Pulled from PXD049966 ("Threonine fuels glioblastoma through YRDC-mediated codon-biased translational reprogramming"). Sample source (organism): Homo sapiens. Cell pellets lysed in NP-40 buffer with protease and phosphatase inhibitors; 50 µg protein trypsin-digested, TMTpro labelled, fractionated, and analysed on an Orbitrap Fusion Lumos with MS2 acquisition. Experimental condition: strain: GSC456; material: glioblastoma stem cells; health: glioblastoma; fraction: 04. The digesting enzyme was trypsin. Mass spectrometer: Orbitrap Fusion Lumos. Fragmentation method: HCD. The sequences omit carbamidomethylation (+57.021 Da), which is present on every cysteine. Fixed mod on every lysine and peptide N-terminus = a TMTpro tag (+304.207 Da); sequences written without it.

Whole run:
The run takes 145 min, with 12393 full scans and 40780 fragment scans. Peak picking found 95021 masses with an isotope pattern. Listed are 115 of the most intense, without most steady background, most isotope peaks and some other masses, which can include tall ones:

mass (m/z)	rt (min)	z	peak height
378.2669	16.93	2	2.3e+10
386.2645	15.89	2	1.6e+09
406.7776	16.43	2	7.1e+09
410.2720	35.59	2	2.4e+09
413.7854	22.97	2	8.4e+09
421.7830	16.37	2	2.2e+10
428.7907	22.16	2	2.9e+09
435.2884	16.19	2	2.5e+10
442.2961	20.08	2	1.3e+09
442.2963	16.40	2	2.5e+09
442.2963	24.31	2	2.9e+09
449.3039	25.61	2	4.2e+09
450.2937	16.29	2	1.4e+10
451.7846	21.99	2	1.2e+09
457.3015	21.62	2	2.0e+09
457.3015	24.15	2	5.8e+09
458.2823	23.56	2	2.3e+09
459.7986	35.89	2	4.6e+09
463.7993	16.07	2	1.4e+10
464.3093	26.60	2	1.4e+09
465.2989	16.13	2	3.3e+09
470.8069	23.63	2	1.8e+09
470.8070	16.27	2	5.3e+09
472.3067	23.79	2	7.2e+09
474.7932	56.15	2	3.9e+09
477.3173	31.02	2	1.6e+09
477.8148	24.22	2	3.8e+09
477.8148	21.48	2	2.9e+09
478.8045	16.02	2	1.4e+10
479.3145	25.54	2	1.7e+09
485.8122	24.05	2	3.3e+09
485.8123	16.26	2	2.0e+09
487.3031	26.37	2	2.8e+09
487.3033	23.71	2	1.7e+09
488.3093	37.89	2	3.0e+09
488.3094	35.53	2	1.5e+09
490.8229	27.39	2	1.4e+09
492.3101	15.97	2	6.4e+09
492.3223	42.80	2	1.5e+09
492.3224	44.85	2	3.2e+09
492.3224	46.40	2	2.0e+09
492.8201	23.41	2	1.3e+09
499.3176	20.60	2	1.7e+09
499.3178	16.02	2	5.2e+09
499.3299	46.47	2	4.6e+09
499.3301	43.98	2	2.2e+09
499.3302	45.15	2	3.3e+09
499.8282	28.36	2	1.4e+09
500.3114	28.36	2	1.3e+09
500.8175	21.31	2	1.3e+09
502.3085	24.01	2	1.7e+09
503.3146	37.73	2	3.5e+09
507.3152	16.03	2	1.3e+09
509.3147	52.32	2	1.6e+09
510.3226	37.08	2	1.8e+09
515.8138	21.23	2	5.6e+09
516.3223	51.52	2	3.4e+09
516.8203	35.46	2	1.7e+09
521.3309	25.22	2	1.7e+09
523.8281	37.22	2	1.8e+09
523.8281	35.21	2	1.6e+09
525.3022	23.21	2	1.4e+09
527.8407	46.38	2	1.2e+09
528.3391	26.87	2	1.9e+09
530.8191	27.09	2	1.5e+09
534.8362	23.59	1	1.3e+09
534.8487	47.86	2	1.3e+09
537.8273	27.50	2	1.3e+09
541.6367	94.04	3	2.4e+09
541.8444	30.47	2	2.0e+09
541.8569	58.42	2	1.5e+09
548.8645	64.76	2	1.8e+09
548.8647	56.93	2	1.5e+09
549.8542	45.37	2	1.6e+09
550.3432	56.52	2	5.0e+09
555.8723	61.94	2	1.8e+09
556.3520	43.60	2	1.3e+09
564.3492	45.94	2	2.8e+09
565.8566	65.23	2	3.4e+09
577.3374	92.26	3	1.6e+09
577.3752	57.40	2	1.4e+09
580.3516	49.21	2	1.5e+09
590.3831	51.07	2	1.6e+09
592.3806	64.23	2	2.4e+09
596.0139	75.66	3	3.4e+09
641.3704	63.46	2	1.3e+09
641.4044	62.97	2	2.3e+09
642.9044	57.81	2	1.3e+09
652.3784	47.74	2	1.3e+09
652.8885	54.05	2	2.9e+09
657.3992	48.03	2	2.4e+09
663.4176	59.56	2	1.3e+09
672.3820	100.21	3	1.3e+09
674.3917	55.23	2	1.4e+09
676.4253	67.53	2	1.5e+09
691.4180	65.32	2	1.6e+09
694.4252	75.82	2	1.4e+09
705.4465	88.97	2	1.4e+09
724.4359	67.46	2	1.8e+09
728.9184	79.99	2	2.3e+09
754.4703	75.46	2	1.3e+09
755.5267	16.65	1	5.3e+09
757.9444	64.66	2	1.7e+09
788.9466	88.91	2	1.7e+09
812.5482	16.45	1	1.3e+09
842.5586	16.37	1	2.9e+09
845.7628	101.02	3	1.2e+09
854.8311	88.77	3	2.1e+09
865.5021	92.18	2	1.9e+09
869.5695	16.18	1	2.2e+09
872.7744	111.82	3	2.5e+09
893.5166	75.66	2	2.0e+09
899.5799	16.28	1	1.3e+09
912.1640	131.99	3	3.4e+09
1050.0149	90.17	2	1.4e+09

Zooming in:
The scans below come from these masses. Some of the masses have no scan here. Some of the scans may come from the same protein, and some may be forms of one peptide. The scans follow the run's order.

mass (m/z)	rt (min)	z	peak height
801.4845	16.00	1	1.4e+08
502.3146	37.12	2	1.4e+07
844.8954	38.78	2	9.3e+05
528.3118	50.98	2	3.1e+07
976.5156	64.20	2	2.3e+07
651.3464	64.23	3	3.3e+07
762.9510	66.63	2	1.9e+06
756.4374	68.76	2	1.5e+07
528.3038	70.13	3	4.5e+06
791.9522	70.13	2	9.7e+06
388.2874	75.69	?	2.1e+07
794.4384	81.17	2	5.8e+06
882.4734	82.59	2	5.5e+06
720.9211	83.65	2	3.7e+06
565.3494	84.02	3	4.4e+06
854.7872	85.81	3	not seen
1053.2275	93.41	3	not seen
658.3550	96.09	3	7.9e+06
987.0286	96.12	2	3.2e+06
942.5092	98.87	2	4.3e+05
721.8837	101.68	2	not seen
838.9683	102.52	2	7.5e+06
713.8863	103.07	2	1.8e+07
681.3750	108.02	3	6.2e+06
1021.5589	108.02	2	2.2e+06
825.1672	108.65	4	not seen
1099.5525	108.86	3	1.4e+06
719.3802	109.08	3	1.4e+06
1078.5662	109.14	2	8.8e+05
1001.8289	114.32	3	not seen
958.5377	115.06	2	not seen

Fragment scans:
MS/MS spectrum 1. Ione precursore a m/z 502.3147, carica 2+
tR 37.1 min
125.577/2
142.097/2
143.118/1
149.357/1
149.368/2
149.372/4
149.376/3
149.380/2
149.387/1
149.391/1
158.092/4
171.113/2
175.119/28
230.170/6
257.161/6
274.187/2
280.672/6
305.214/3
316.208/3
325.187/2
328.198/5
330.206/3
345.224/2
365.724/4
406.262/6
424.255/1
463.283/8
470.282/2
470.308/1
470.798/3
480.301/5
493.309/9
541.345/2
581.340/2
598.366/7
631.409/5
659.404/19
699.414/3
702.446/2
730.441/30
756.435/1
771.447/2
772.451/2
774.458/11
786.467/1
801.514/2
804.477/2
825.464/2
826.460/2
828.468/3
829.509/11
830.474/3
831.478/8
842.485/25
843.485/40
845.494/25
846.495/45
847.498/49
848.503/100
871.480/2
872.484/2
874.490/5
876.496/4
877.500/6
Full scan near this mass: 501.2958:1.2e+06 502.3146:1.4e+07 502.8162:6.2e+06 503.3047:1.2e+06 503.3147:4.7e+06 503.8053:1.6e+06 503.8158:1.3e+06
Identified fragments:
175.119 → y1
274.187 → y2
345.224 → y3
541.345 → y5
598.366 → y6
406.262 → b1
463.283 → b2
659.404 → b4
730.441 → b5
829.509 → b6
158.092 → y1-NH3
257.161 → y2-NH3
328.198 → y3-NH3
581.340 → y6-NH3
631.409 → a4
702.446 → a5
801.514 → a6
493.309 → precursor-H2O(2+)
325.187 → internal-GPVA
305.214 → whole tag
Candidate peptides:
- TGPVAVR 0.99
Protein: Nuclear pore complex protein Nup205 (NUP205, Q92621)

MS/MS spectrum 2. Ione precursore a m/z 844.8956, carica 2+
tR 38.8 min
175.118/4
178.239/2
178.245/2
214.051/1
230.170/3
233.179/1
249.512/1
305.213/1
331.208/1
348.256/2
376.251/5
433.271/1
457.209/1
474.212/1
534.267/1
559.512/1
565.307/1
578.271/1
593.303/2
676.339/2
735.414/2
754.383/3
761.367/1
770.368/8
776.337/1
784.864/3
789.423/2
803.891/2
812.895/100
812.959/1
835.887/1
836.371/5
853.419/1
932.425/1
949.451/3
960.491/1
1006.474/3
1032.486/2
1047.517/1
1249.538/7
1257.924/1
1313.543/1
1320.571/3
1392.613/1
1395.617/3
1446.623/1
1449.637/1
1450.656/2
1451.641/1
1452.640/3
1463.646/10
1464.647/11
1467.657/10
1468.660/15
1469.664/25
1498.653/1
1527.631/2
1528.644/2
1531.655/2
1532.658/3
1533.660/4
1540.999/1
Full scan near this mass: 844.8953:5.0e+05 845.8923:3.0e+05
Identified fragments:
175.118 → y1
331.208 → y3
578.271 → y5
836.371 → y8
949.451 → y9
1313.543 → y12
376.251 → b1
433.271 → b2
593.303 → b3
853.419 → b5
474.212 → y4-NH3
932.425 → y9-NH3
1032.486 → y10-CH4SO
1249.538 → y12-CH4SO
676.339 → b4-CH4SO
789.423 → b5-CH4SO
960.491 → b7-CH4SO
1006.474 → b7-H2O
1047.517 → b8-CH4SO
348.256 → a1
565.307 → a3
812.895 → precursor-CH4SO(2+)
835.887 → precursor-H2O(2+)
305.213 → whole tag
Candidate peptides:
- AGCM[Oxidation]IGNSSCGVR 0.90
Protein: Bifunctional UDP-N-acetylglucosamine 2-epimerase/N-acetylmannosamine kinase (GNE, Q9Y223)

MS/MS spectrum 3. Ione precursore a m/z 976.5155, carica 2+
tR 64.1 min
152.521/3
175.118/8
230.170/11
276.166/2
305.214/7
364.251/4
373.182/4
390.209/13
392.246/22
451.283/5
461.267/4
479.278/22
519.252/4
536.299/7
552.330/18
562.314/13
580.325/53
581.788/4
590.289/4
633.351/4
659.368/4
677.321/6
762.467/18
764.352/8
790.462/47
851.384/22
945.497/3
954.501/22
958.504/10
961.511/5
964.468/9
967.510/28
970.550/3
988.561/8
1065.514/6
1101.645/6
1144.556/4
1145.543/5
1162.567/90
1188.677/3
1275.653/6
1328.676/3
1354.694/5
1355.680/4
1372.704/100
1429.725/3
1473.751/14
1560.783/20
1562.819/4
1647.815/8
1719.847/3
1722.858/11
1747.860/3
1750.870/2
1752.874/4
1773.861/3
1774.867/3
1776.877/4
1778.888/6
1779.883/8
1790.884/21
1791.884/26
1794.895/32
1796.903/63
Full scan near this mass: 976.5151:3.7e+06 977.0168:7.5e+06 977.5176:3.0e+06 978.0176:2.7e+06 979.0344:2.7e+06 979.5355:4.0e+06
Identified fragments:
175.118 → y1
276.166 → y2
390.209 → y3
519.252 → y4
590.289 → y5
677.321 → y6
764.352 → y7
851.384 → y8
964.468 → y9
1065.514 → y10
1162.567 → y11
581.788 → y11(2+)
1275.653 → y12
1372.704 → y13
1473.751 → y14
1560.783 → y15
392.246 → b1
479.278 → b2
580.325 → b3
790.462 → b5
988.561 → b7
1101.645 → b8
1188.677 → b9
1562.819 → b13
373.182 → y3-NH3
1144.556 → y11-H2O
1145.543 → y11-NH3
1354.694 → y13-H2O
1355.680 → y13-NH3
461.267 → b2-H2O
562.314 → b3-H2O
659.368 → b4-H2O
970.550 → b7-H2O
364.251 → a1
451.283 → a2
552.330 → a3
762.467 → a5
967.510 → precursor-H2O(2+)
305.214 → whole tag
Candidate peptides:
- SSTPLPTISSSAENTR 0.99
Protein: Lamina-associated polypeptide 2, isoform alpha (TMPO, P42166)

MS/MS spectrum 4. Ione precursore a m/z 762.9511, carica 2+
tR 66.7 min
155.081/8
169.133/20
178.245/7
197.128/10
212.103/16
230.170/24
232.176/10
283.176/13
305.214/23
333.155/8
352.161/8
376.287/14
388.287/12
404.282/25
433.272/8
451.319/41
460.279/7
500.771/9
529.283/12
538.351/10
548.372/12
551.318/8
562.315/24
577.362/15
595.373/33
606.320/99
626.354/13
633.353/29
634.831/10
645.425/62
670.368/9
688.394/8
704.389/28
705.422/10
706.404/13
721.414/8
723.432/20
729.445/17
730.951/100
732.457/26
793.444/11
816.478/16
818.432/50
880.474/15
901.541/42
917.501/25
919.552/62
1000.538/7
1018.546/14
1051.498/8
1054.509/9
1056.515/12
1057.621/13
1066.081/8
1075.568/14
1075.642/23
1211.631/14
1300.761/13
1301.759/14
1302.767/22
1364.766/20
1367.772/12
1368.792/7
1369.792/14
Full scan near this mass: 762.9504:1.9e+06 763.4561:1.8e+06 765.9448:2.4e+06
Identified fragments:
451.319 → y1
548.372 → y2
645.425 → y3
732.457 → y4
404.282 → b1
551.318 → b2
793.444 → b4
880.474 → b5
1057.621 → y7-CH4SO
729.445 → b4-CH4SO
816.478 → b5-CH4SO
376.287 → a1
730.951 → precursor-CH4SO(2+)
305.214 → whole tag
Candidate peptides:
- VM[Oxidation]LESPPK 0.99
Protein: Poly(rC)-binding protein 3 (PCBP3, P57721) (or a close relative)

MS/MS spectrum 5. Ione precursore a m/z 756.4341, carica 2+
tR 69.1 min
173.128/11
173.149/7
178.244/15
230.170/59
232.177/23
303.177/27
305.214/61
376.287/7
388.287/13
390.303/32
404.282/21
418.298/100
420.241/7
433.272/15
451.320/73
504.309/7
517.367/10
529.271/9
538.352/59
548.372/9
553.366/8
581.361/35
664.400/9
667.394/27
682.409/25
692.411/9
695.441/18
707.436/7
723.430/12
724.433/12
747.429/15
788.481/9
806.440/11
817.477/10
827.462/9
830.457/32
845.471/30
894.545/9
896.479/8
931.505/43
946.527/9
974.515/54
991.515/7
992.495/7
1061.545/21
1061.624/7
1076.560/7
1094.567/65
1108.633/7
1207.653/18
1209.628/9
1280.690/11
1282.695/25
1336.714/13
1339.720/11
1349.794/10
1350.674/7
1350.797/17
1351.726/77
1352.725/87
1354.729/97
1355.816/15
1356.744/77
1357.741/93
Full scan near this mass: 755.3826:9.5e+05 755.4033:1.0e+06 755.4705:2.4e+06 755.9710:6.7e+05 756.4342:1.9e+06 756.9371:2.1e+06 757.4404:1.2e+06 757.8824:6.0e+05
Identified fragments:
451.320 → y1
538.352 → y2
667.394 → y3
830.457 → y4
931.505 → y5
1094.567 → y6
418.298 → b1
581.361 → b2
682.409 → b3
845.471 → b4
974.515 → b5
1061.545 → b6
1076.560 → y6-H2O
664.400 → b3-H2O
827.462 → b4-H2O
390.303 → a1
553.366 → a2
817.477 → a4
747.429 → precursor-H2O(2+)
305.214 → whole tag
Candidate peptides:
- LYTYESK 0.99
Protein: Nuclear pore complex protein Nup205 (NUP205, Q92621)

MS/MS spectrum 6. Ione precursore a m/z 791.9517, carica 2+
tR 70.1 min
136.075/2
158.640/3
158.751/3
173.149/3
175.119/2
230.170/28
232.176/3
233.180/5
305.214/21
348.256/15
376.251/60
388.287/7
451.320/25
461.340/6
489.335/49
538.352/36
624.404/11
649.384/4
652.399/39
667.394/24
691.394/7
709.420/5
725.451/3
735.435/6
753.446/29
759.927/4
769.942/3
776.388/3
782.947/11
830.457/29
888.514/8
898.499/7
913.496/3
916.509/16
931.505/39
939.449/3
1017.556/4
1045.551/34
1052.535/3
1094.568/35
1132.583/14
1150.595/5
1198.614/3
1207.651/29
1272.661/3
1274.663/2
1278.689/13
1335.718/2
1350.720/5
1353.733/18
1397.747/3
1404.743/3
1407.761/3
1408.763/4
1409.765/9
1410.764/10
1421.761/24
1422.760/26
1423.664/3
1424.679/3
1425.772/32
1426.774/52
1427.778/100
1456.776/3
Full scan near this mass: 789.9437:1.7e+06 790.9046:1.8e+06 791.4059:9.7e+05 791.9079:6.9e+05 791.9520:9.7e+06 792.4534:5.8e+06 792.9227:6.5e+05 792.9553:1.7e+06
Against scan 5, this peptide measures about 71.04 Da heavier. Recurring here: that scan's y1, y2, y3, y4, y5 and y6. Shifted by that mass: that scan's b1 to 489.335 (b2 here), b2 to 652.399 (b3 here), b3 to 753.446 (b4 here), b4 to 916.509 (b5 here), b5 to 1045.551 (b6 here).
Identified fragments:
451.320 → y1
538.352 → y2
667.394 → y3
830.457 → y4
931.505 → y5
1094.568 → y6
1207.651 → y7
376.251 → b1
489.335 → b2
652.399 → b3
753.446 → b4
916.509 → b5
1045.551 → b6
1132.583 → b7
649.384 → y3-H2O
913.496 → y5-H2O
735.435 → b4-H2O
898.499 → b5-H2O
348.256 → a1
461.340 → a2
624.404 → a3
725.451 → a4
888.514 → a5
1017.556 → a6
782.947 → precursor-H2O(2+)
136.075 → immonium Y
305.214 → whole tag
Candidate peptides:
- ALYTYESK 0.99
Protein: Nuclear pore complex protein Nup205 (NUP205, Q92621)

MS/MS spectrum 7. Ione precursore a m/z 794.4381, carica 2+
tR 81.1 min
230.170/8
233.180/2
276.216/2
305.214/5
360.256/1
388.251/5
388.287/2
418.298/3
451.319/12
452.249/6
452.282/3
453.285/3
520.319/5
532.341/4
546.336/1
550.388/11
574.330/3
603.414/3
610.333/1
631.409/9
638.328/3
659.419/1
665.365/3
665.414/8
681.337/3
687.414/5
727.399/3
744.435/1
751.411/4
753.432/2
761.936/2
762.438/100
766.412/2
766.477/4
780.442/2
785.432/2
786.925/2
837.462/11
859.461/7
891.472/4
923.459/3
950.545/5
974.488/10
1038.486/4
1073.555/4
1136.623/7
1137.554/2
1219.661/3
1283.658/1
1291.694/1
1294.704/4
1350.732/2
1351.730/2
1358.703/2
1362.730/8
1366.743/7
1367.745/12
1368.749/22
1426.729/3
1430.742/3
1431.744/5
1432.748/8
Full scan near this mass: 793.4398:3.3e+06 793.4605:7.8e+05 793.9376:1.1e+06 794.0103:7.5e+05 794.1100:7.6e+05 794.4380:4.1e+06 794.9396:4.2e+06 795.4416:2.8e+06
Identified fragments:
451.319 → y1
550.388 → y2
665.414 → y3
780.442 → y4
837.462 → y5
950.545 → y6
1136.623 → y7
452.249 → b1
638.328 → b2
751.411 → b3
923.459 → b5
1038.486 → b6
1137.554 → b7
574.330 → b2-CH4SO
687.414 → b3-CH4SO
744.435 → b4-CH4SO
859.461 → b5-CH4SO
974.488 → b6-CH4SO
1073.555 → b7-CH4SO
610.333 → a2
762.438 → precursor-CH4SO(2+)
785.432 → precursor-H2O(2+)
305.214 → whole tag
Candidate peptides:
- M[Oxidation]WLGDDVK 0.99
Protein: Bifunctional UDP-N-acetylglucosamine 2-epimerase/N-acetylmannosamine kinase (GNE, Q9Y223)

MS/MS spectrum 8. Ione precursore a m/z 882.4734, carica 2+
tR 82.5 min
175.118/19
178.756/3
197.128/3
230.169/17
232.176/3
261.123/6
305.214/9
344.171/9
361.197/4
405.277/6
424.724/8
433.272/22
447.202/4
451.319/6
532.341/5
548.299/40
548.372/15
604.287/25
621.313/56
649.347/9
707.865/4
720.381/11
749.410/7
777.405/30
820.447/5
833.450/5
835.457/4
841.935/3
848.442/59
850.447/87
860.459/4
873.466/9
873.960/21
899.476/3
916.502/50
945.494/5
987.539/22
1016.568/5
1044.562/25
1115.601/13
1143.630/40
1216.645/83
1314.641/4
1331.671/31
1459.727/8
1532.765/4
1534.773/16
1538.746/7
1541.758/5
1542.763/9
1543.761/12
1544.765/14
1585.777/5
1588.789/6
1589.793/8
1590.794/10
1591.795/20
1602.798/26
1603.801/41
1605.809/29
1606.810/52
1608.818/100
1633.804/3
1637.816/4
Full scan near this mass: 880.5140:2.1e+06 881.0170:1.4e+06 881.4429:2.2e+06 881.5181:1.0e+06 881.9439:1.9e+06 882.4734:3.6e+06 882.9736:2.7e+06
Identified fragments:
175.118 → y1
361.197 → y2
621.313 → y4
720.381 → y5
916.502 → y7
987.539 → y8
1115.601 → y9
1216.645 → y10
1331.671 → y11
433.272 → b1
548.299 → b2
649.347 → b3
777.405 → b4
848.442 → b5
945.494 → b6
1044.562 → b7
1143.630 → b8
344.171 → y2-NH3
604.287 → y4-NH3
899.476 → y7-NH3
1314.641 → y11-NH3
405.277 → a1
749.410 → a4
820.447 → a5
1016.568 → a7
873.466 → precursor-H2O(2+)
873.960 → precursor-NH3(2+)
197.128 → internal-PV
261.123 → internal-PY
447.202 → internal-PYW
305.214 → whole tag
Candidate peptides:
- QDTQAPVVPYWR 0.99
Protein: Nuclear pore complex protein Nup205 (NUP205, Q92621)

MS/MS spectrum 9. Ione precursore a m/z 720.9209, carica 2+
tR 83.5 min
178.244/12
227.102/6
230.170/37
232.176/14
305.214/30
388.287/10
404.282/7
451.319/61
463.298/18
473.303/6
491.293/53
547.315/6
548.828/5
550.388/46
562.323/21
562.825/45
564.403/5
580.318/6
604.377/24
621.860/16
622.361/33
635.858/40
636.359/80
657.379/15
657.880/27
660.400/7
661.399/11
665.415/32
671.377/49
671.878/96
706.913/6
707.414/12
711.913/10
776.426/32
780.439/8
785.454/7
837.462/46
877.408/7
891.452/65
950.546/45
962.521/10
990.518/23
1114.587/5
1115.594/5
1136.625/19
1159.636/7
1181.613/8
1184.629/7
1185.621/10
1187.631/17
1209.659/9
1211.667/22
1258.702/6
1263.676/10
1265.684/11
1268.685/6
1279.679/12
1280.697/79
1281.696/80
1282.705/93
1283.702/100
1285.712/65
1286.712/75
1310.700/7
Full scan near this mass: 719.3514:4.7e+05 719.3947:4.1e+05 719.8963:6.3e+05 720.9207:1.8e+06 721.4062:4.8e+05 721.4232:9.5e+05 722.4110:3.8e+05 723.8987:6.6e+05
Compared with scan 7, the neutral mass is about 147.03 Da lighter. Shared peaks include that scan's y1, y2, y3, y4, y5 and y6. Shifted by that mass: scan 7's b2 to 491.293 (b1 here), b3 to 604.377 (b2 here), b5 to 776.426 (b4 here), b6 to 891.452 (b5 here), b7 to 990.518 (b6 here).
Identified fragments:
451.319 → y1
550.388 → y2
665.415 → y3
780.439 → y4
837.462 → y5
950.546 → y6
491.293 → b1
604.377 → b2
661.399 → b3
776.426 → b4
891.452 → b5
990.518 → b6
463.298 → a1
962.521 → a6
711.913 → precursor-H2O(2+)
305.214 → whole tag
Candidate peptides:
- WLGDDVK 0.99
Protein: Bifunctional UDP-N-acetylglucosamine 2-epimerase/N-acetylmannosamine kinase (GNE, Q9Y223)

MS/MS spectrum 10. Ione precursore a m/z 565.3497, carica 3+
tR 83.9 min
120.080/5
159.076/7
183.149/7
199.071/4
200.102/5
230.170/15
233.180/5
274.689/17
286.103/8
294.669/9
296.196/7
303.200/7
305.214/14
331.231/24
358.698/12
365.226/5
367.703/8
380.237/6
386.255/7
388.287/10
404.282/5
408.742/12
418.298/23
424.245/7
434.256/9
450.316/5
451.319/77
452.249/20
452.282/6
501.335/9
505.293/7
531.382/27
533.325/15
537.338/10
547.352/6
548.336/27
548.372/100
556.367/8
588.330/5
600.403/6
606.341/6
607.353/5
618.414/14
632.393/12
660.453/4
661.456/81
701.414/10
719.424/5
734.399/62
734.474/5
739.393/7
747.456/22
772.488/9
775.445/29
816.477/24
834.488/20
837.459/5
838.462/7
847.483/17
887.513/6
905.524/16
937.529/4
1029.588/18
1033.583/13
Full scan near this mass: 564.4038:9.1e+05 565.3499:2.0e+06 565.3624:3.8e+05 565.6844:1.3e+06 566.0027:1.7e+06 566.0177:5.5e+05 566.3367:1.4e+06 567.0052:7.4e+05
Identified fragments:
451.319 → y1
548.372 → y2
274.689 → y2(2+)
734.474 → y4
434.256 → b1
505.293 → b2
606.341 → b3
734.399 → b4
847.483 → b5
588.330 → b3-H2O
1029.588 → b7-H2O
305.214 → whole tag
Candidate peptides:
- EATQILSVPK 0.99
Protein: Lamina-associated polypeptide 2, isoform alpha (TMPO, P42166)
Further peaks fit a co-eluting peptide: LLSESAQPLK/3 at m/z 565.35, with b2 531.382, b3 618.414, y3 661.456, b4 747.456, b5 834.488, b6 905.524, b7 1033.583

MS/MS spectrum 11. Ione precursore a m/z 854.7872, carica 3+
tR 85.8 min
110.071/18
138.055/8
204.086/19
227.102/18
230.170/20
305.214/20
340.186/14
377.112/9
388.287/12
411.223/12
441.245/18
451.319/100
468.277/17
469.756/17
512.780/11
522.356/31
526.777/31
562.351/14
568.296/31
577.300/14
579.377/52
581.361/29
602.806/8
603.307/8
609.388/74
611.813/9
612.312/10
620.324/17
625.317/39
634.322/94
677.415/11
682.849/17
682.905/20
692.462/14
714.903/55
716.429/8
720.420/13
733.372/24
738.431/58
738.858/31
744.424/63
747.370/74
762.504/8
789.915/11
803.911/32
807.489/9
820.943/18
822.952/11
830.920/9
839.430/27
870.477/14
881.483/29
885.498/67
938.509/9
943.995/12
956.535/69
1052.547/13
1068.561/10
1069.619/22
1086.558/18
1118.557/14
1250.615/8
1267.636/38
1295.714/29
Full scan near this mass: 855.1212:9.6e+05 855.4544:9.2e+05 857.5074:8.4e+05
Identified fragments:
451.319 → y1
522.356 → y2
609.388 → y3
738.431 → y4
885.498 → y5
956.535 → y6
1069.619 → y7
1295.714 → y9
468.277 → b1
581.361 → b2
744.424 → b3
881.483 → b4
441.245 → b4(2+)
938.509 → b5
469.756 → b5(2+)
1052.547 → b6
526.777 → b6(2+)
577.300 → b7(2+)
1267.636 → b8
634.322 → b8(2+)
682.849 → b9(2+)
747.370 → b10(2+)
803.911 → b11(2+)
839.430 → b12(2+)
720.420 → y4-H2O
568.296 → b7-H2O(2+)
1250.615 → b8-NH3
625.317 → b8-H2O(2+)
738.858 → b10-NH3(2+)
830.920 → b12-NH3(2+)
716.429 → a3
227.102 → internal-PE
340.186 → internal-PEL
411.223 → internal-PELA
110.071 → immonium H
305.214 → whole tag
Candidate peptides:
- YLYHGNTNPELAFESAK 0.99
Protein: Nuclear pore complex protein Nup205 (NUP205, Q92621)

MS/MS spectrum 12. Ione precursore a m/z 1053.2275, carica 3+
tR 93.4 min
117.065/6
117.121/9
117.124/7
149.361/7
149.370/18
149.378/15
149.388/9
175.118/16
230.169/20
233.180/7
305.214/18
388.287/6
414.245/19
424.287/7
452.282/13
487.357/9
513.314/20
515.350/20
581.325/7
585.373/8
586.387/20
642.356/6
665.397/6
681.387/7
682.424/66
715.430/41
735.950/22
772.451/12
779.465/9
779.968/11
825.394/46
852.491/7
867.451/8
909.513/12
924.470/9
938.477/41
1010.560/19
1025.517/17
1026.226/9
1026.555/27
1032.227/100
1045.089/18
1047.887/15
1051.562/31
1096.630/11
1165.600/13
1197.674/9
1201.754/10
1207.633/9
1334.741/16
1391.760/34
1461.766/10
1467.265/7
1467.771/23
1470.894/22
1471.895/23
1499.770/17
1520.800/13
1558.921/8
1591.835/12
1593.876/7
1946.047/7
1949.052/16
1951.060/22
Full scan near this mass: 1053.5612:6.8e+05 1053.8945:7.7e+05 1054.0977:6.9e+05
Identified fragments:
175.118 → y1
585.373 → y5
682.424 → y6
1201.754 → y8
1470.894 → y11
735.950 → y11(2+)
779.465 → y12(2+)
452.282 → b1
581.325 → b2
825.394 → b4
938.477 → b5
1051.562 → b6
1165.600 → b7
665.397 → y6-NH3
424.287 → a1
305.214 → whole tag
779.968 → y12(2+)+i
1471.895 → y11+i
Candidate peptides:
- FEEDIINSM[Oxidation]SNSPATSKPPVTLR 0.99
Protein: Poly(rC)-binding protein 3 (PCBP3, P57721)

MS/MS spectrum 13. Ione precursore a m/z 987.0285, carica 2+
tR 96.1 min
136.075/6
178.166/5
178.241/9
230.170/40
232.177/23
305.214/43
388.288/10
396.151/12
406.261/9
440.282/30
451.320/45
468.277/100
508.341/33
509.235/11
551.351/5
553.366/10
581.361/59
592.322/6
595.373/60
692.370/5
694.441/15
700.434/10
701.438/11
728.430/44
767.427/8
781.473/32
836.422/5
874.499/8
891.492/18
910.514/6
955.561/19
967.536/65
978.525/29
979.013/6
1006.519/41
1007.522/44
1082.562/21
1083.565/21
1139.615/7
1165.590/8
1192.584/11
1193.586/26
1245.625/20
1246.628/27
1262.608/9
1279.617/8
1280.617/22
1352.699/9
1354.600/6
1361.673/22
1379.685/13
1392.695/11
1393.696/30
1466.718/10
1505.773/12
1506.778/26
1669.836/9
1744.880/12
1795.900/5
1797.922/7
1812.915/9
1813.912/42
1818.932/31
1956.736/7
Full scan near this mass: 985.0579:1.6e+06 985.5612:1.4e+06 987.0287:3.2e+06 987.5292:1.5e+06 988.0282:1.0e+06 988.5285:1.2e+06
Identified fragments:
451.320 → y1
508.341 → y2
595.373 → y3
694.441 → y4
781.473 → y5
910.514 → y6
967.536 → y7
1082.562 → y8
1245.625 → y9
1392.695 → y10
1505.773 → y11
468.277 → b1
581.361 → b2
728.430 → b3
891.492 → b4
1006.519 → b5
1192.584 → b7
1279.617 → b8
440.282 → a1
553.366 → a2
700.434 → a3
978.525 → a5
136.075 → immonium Y
305.214 → whole tag
1007.522 → b5+i
1083.565 → y8+i
1246.628 → y9+i
Candidate peptides:
- YLFYDGESVSGK 0.99
Protein: Vacuolar protein sorting-associated protein 26A (VPS26A, O75436)

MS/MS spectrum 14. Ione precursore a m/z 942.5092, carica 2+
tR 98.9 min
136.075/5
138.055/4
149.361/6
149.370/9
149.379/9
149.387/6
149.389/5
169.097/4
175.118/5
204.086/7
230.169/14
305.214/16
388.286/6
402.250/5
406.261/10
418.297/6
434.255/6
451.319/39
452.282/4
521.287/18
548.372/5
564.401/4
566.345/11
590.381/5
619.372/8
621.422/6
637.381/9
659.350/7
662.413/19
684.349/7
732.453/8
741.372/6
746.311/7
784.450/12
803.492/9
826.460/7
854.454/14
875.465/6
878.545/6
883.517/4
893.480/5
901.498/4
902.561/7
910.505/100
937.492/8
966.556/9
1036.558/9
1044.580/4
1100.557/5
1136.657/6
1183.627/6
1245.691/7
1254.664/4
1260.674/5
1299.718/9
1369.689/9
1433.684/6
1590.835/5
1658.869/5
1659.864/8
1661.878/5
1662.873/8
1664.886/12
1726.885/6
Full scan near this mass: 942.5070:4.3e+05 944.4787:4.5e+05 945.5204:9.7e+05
Identified fragments:
451.319 → y1
566.345 → y2
637.381 → y3
784.450 → y4
883.517 → y5
406.261 → b1
521.287 → b2
684.349 → b3
741.372 → b4
854.454 → b5
1100.557 → b7
1433.684 → b10
619.372 → y3-H2O
966.556 → y6-CH4SO
1136.657 → y8-CH4SO
1183.627 → y8-NH3
1299.718 → y9-CH4SO
937.492 → b6-CH4SO
1036.558 → b7-CH4SO
1254.664 → b9-CH4SO
1369.689 → b10-CH4SO
826.460 → a5
910.505 → precursor-CH4SO(2+)
136.075 → immonium Y
305.214 → whole tag
Candidate peptides:
- TDYGLM[Oxidation]VFADK 0.99
Protein: General transcription and DNA repair factor IIH helicase subunit XPD (ERCC2, P18074)

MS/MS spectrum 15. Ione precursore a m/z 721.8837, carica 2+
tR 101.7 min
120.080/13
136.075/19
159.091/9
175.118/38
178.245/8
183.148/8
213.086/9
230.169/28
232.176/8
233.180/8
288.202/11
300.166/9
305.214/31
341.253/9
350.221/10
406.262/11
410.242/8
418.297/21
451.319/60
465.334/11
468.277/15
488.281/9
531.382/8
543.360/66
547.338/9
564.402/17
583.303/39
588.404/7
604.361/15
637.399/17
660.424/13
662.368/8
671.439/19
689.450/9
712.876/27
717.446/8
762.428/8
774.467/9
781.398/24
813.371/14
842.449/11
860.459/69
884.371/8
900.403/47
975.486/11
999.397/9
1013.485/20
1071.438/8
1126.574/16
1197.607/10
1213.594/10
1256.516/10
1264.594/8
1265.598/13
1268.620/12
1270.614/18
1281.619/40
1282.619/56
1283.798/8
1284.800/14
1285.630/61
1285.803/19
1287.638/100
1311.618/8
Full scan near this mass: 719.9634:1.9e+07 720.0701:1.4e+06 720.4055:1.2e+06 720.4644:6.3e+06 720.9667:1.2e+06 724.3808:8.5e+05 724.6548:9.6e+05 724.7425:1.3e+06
Identified fragments:
175.118 → y1
543.360 → y5
860.459 → y7
975.486 → y8
468.277 → b1
583.303 → b2
900.403 → b4
1013.485 → b5
1126.574 → b6
1197.607 → b7
300.166 → y3-NH3
842.449 → y7-H2O
712.876 → precursor-H2O(2+)
136.075 → immonium Y
159.091 → immonium W
305.214 → whole tag
Candidate peptides:
- YDW[Oxidation]DLLAAR 0.75
- other 0.25
Protein: 116 kDa U5 small nuclear ribonucleoprotein component (EFTUD2, Q15029), if the peptide is right

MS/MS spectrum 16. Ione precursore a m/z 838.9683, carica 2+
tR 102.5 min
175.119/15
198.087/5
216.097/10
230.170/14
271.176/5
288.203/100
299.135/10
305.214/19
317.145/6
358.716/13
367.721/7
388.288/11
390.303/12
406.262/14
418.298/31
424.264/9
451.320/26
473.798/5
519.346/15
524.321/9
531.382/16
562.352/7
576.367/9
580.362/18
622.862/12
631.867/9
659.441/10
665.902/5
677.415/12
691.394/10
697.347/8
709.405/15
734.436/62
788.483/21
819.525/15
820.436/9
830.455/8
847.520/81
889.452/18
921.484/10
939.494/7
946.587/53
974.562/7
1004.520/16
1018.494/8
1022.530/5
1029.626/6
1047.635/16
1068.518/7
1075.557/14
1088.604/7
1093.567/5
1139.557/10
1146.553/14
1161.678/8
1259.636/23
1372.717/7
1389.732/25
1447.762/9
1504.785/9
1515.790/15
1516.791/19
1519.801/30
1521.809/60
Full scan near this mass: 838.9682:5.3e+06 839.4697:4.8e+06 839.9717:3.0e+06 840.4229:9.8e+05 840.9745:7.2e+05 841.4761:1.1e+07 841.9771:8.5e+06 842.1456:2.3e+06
Identified fragments:
175.119 → y1
288.203 → y2
889.452 → y7
1018.494 → y8
1146.553 → y9
1259.636 → y10
418.298 → b1
531.382 → b2
659.441 → b3
788.483 → b4
974.562 → b5
1088.604 → b6
1389.732 → b9
271.176 → y2-NH3
1372.717 → b9-NH3
390.303 → a1
830.455 → precursor-NH3(2+)
305.214 → whole tag
Candidate peptides:
- LIQEWNSVDLR 0.99
Protein: Bifunctional UDP-N-acetylglucosamine 2-epimerase/N-acetylmannosamine kinase (GNE, Q9Y223)

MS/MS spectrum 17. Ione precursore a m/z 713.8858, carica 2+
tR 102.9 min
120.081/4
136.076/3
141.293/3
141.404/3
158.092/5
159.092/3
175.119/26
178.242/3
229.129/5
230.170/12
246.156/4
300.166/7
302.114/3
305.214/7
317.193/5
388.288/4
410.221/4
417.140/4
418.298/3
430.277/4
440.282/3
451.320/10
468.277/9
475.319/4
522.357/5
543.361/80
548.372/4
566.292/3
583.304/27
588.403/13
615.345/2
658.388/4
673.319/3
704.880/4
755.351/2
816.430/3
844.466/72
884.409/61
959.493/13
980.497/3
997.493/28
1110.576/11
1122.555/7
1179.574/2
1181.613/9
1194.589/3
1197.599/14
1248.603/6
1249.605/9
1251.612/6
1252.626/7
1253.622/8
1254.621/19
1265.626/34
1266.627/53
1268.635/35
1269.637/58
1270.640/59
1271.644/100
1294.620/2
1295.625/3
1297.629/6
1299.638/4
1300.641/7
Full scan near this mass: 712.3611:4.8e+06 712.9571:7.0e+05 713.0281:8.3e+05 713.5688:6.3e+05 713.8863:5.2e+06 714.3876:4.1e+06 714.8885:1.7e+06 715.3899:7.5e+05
Identified fragments:
175.119 → y1
246.156 → y2
317.193 → y3
430.277 → y4
543.361 → y5
658.388 → y6
844.466 → y7
959.493 → y8
468.277 → b1
583.304 → b2
884.409 → b4
997.493 → b5
1110.576 → b6
1181.613 → b7
158.092 → y1-NH3
229.129 → y2-NH3
300.166 → y3-NH3
440.282 → a1
704.880 → precursor-H2O(2+)
302.114 → internal-DW
417.140 → internal-DWD
136.076 → immonium Y
159.092 → immonium W
305.214 → whole tag
Candidate peptides:
- YDWDLLAAR 0.99
Protein: 116 kDa U5 small nuclear ribonucleoprotein component (EFTUD2, Q15029)

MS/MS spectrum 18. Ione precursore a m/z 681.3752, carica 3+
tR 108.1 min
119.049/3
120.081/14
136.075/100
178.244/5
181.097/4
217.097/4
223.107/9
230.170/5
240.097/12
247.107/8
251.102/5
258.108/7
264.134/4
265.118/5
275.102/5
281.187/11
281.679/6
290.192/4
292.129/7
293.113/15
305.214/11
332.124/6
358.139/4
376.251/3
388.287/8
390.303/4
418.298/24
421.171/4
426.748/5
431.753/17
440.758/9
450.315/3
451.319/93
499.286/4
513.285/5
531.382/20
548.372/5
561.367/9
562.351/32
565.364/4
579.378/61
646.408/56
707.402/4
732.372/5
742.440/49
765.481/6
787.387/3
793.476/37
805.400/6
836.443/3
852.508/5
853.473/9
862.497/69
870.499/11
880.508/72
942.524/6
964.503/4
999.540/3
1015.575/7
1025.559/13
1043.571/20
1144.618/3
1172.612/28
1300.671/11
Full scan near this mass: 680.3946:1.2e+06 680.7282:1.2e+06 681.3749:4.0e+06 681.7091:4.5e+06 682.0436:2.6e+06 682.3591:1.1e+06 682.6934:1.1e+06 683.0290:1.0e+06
Identified fragments:
451.319 → y1
579.378 → y2
290.192 → y2(2+)
742.440 → y3
870.499 → y4
999.540 → y5
418.298 → b1
531.382 → b2
646.408 → b3
793.476 → b4
880.508 → b5
1043.571 → b6
1172.612 → b7
1300.671 → b8
561.367 → y2-H2O
562.351 → y2-NH3
281.679 → y2-NH3(2+)
853.473 → y4-NH3
862.497 → b5-H2O
1025.559 → b6-H2O
390.303 → a1
765.481 → a4
852.508 → a5
1015.575 → a6
1144.618 → a7
223.107 → internal-SY-CO
240.097 → internal-EQ-H2O
251.102 → internal-SY
258.108 → internal-EQ
264.134 → internal-QY-CO
265.118 → internal-YE-CO
275.102 → internal-YE-H2O
292.129 → internal-QY
293.113 → internal-YE
421.171 → internal-YEQ
120.081 → immonium F
136.075 → immonium Y
305.214 → whole tag
Candidate peptides:
- LLDFSYEQYQK 0.99
Protein: BOS complex subunit NCLN (NCLN, Q969V3)

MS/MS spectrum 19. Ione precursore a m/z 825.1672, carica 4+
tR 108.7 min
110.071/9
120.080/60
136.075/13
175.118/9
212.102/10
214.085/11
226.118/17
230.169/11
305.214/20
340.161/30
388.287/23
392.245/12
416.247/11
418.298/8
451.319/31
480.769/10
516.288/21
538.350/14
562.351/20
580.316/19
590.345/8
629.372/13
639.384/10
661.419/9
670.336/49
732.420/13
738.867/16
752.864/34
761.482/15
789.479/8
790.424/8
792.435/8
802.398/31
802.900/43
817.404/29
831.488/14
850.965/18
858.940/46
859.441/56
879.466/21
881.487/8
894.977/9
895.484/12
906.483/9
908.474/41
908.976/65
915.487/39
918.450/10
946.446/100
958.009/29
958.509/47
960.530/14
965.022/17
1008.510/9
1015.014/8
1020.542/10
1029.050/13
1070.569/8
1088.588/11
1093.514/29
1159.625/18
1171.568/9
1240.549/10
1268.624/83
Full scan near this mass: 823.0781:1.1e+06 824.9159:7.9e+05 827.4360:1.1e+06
Identified fragments:
175.118 → y1
516.288 → y5
629.372 → y6
792.435 → y7
879.466 → y8
1008.510 → y9
1171.568 → y10
1268.624 → y11
850.965 → y12(2+)
915.487 → y13(2+)
965.022 → y14(2+)
1029.050 → y15(2+)
392.245 → b1
670.336 → b3
817.404 → b4
946.446 → b5
1093.514 → b6
1240.549 → b7
1015.014 → b11(2+)
906.483 → y13-H2O(2+)
1020.542 → y15-NH3(2+)
918.450 → a5
562.351 → internal-EK
661.419 → internal-VEK
789.479 → internal-QVEK
120.080 → immonium F
136.075 → immonium Y
305.214 → whole tag
Candidate peptides:
- SYDFEFM[Oxidation]QVEKPYESYIGANVR isolated at M+1 0.99
Protein: Vacuolar protein sorting-associated protein 26A (VPS26A, O75436)

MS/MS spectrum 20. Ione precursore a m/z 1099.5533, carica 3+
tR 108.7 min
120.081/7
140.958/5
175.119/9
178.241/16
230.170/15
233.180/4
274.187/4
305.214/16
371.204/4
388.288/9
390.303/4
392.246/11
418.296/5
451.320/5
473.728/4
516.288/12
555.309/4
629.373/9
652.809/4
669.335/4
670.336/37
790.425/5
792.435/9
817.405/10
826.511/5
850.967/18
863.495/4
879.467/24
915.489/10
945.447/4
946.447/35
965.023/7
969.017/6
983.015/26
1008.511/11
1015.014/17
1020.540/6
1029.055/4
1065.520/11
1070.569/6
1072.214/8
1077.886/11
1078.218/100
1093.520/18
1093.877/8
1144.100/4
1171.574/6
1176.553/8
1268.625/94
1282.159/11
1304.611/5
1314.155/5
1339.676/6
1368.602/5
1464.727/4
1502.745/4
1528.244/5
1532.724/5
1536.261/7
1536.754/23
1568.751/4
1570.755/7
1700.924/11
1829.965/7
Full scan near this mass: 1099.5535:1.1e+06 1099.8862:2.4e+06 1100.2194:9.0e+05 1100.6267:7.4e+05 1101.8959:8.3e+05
Identified fragments:
175.119 → y1
274.187 → y2
516.288 → y5
629.373 → y6
792.435 → y7
879.467 → y8
1008.511 → y9
1171.574 → y10
1268.625 → y11
1700.924 → y12
850.967 → y12(2+)
1829.965 → y13
915.489 → y13(2+)
965.023 → y14(2+)
1029.055 → y15(2+)
1314.155 → y19(2+)
392.246 → b1
555.309 → b2
670.336 → b3
817.405 → b4
946.447 → b5
1093.520 → b6
1368.602 → b8
1015.014 → b11(2+)
371.204 → y3-NH3
1020.540 → y15-NH3(2+)
1282.159 → y19-CH4SO(2+)
1176.553 → b7-CH4SO
1304.611 → b8-CH4SO
1532.724 → b10-CH4SO
1065.520 → a6
1078.218 → precursor-CH4SO(3+)
1093.877 → precursor-NH3(3+)
120.081 → immonium F
305.214 → whole tag
Candidate peptides:
- SYDFEFM[Oxidation]QVEKPYESYIGANVR 0.99
Protein: Vacuolar protein sorting-associated protein 26A (VPS26A, O75436)

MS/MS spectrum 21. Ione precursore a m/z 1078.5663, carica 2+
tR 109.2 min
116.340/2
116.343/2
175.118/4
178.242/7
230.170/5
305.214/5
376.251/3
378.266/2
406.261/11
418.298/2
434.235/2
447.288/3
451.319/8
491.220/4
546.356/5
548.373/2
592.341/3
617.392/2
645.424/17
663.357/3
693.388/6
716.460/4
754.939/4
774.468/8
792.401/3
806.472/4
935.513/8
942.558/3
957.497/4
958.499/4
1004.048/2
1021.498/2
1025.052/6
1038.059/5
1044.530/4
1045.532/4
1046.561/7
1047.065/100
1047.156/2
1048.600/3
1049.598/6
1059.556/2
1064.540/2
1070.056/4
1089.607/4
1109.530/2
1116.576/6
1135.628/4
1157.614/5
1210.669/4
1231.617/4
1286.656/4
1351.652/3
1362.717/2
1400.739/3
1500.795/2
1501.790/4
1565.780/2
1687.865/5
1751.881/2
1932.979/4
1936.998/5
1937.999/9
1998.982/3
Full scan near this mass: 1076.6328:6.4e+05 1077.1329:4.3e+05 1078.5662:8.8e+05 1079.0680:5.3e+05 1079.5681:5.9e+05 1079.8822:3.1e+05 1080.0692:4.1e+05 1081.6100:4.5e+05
Identified fragments:
175.118 → y1
1021.498 → y9
406.261 → b1
592.341 → b2
693.388 → b3
806.472 → b4
935.513 → b5
1048.600 → b6
1135.628 → b7
957.497 → y9-CH4SO
1044.530 → y10-CH4SO
1157.614 → y11-CH4SO
1286.656 → y12-CH4SO
1500.795 → y14-CH4SO
378.266 → a1
1046.561 → precursor-CH4SO(2+)
1070.056 → precursor-NH3(2+)
305.214 → whole tag
958.499 → y9-CH4SO+i
1045.532 → y10-CH4SO+i
Candidate peptides:
- TWTLELSPELASM[Oxidation]TTR 0.90
Protein: Nuclear pore complex protein Nup205 (NUP205, Q92621)

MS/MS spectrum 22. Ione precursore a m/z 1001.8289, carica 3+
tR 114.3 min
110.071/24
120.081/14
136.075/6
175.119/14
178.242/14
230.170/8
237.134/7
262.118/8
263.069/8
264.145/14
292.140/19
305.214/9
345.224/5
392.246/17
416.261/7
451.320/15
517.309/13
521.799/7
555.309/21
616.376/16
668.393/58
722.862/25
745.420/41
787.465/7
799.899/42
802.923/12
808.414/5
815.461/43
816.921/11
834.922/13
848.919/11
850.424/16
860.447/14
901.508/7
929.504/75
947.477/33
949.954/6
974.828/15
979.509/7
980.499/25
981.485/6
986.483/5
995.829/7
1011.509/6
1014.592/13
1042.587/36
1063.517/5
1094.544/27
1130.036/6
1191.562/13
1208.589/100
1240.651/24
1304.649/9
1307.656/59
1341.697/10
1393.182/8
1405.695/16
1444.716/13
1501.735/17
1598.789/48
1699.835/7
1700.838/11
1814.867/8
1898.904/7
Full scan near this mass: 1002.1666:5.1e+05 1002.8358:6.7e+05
Identified fragments:
175.119 → y1
345.224 → y3
416.261 → y4
517.309 → y5
616.376 → y6
745.420 → y7
860.447 → y8
947.477 → y9
1094.544 → y10
1208.589 → y11
1307.656 → y12
1444.716 → y13
722.862 → y13(2+)
1501.735 → y14
1598.789 → y15
799.899 → y15(2+)
1699.835 → y16
850.424 → y16(2+)
1814.867 → y17
392.246 → b1
555.309 → b2
668.393 → b3
815.461 → b4
929.504 → b5
1042.587 → b6
1304.649 → b8
1405.695 → b9
848.919 → b12(2+)
1130.036 → b17(2+)
1191.562 → y11-NH3
1240.651 → b8-CH4SO
1341.697 → b9-CH4SO
1063.517 → b16-H2O(2+)
787.465 → a4
901.508 → a5
1014.592 → a6
980.499 → precursor-CH4SO(3+)
995.829 → precursor-H2O(3+)
237.134 → internal-HV
262.118 → internal-FN
263.069 → internal-M[Oxidation]D
292.140 → internal-PGH
110.071 → immonium H
120.081 → immonium F
136.075 → immonium Y
305.214 → whole tag
1700.838 → y16+i
Candidate peptides:
- SYLFNIM[Oxidation]DTPGHVNFSDEVTAGLR 0.99
Protein: 116 kDa U5 small nuclear ribonucleoprotein component (EFTUD2, Q15029)

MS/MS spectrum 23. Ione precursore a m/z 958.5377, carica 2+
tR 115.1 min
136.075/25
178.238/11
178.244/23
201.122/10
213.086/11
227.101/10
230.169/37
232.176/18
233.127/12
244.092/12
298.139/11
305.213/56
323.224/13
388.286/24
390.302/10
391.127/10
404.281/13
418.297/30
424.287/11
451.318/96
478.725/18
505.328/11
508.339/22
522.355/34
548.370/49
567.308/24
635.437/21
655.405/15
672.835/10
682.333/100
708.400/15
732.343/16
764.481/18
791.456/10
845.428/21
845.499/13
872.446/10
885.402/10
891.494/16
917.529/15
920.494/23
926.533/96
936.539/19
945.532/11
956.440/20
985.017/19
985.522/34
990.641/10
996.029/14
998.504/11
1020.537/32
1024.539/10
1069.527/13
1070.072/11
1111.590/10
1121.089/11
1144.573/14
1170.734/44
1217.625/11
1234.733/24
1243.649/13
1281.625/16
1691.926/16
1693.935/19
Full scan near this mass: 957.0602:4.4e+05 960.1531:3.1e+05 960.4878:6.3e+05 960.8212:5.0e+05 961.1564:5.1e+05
Identified fragments:
451.318 → y1
522.355 → y2
635.437 → y3
764.481 → y4
990.641 → y6
1234.733 → y8
567.308 → b2
682.333 → b3
1281.625 → b8
505.328 → y2-NH3
1170.734 → y8-CH4SO
1217.625 → b8-CH4SO
424.287 → a1
926.533 → precursor-CH4SO(2+)
305.213 → whole tag
Candidate peptides:
- FDDPM[Oxidation]LLELAK 0.98
Protein: 116 kDa U5 small nuclear ribonucleoprotein component (EFTUD2, Q15029)

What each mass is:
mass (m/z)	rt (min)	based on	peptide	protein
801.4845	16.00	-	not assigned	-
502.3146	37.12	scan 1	TGPVAVR	NUP205
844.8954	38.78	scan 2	AGCM[Oxidation]IGNSSCGVR	GNE
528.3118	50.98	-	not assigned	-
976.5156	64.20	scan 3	SSTPLPTISSSAENTR	TMPO
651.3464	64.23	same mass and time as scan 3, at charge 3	SSTPLPTISSSAENTR	TMPO
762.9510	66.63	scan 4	VM[Oxidation]LESPPK	PCBP3 (or a close relative)
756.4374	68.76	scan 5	LYTYESK	NUP205
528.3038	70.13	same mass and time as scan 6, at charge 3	ALYTYESK	NUP205
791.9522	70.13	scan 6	ALYTYESK	NUP205
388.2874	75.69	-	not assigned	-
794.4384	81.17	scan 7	M[Oxidation]WLGDDVK	GNE
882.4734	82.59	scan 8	QDTQAPVVPYWR	NUP205
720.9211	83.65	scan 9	WLGDDVK	GNE
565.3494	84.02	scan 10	EATQILSVPK	TMPO
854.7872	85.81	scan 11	YLYHGNTNPELAFESAK	NUP205
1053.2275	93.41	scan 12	FEEDIINSM[Oxidation]SNSPATSKPPVTLR	PCBP3
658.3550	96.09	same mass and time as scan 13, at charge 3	YLFYDGESVSGK	VPS26A
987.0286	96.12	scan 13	YLFYDGESVSGK	VPS26A
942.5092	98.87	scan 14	TDYGLM[Oxidation]VFADK	ERCC2
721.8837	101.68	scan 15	YDW[Oxidation]DLLAAR (uncertain)	EFTUD2, if the peptide is right
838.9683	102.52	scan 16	LIQEWNSVDLR	GNE
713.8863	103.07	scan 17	YDWDLLAAR	EFTUD2
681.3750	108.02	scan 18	LLDFSYEQYQK	NCLN
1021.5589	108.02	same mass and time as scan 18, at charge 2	LLDFSYEQYQK	NCLN
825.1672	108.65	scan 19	SYDFEFM[Oxidation]QVEKPYESYIGANVR isolated at M+1	VPS26A
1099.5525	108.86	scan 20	SYDFEFM[Oxidation]QVEKPYESYIGANVR	VPS26A
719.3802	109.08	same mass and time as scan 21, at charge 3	TWTLELSPELASM[Oxidation]TTR	NUP205
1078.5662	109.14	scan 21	TWTLELSPELASM[Oxidation]TTR	NUP205
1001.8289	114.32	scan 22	SYLFNIM[Oxidation]DTPGHVNFSDEVTAGLR	EFTUD2
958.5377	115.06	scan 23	FDDPM[Oxidation]LLELAK	EFTUD2

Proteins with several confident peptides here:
- Scans 1, 5, 6, 8, 11 and 21: 6 peptides of Nuclear pore complex protein Nup205 (NUP205, Q92621). These scans cover residues 157-172, 902-918, 1048-1054, 1549-1556 and 1797-1808 of its 2012 residues.
- Scans 2, 7, 9 and 16: 4 peptides of Bifunctional UDP-N-acetylglucosamine 2-epimerase/N-acetylmannosamine kinase (GNE, Q9Y223). These scans cover residues 203-210, 294-306 and 491-501 of its 722 residues.
- Scans 3 and 10: 2 peptides of Lamina-associated polypeptide 2, isoform alpha (TMPO, P42166). These scans cover residues 158-173 and 526-535 of its 694 residues.
- Scans 4 and 12: 2 peptides of Poly(rC)-binding protein 3 (PCBP3, P57721). These scans cover residues 111-133 and 197-204 of its 371 residues. 1 of the peptides could also come from a close relative.
- Scans 13, 19 and 20: 2 peptides of Vacuolar protein sorting-associated protein 26A (VPS26A, O75436). These scans cover residues 40-51 and 106-127 of its 327 residues.
- Scans 17, 22 and 23: 3 peptides of 116 kDa U5 small nuclear ribonucleoprotein component (EFTUD2, Q15029). These scans cover residues 197-220, 722-730 and 953-963 of its 972 residues. Scan 15 may belong here too.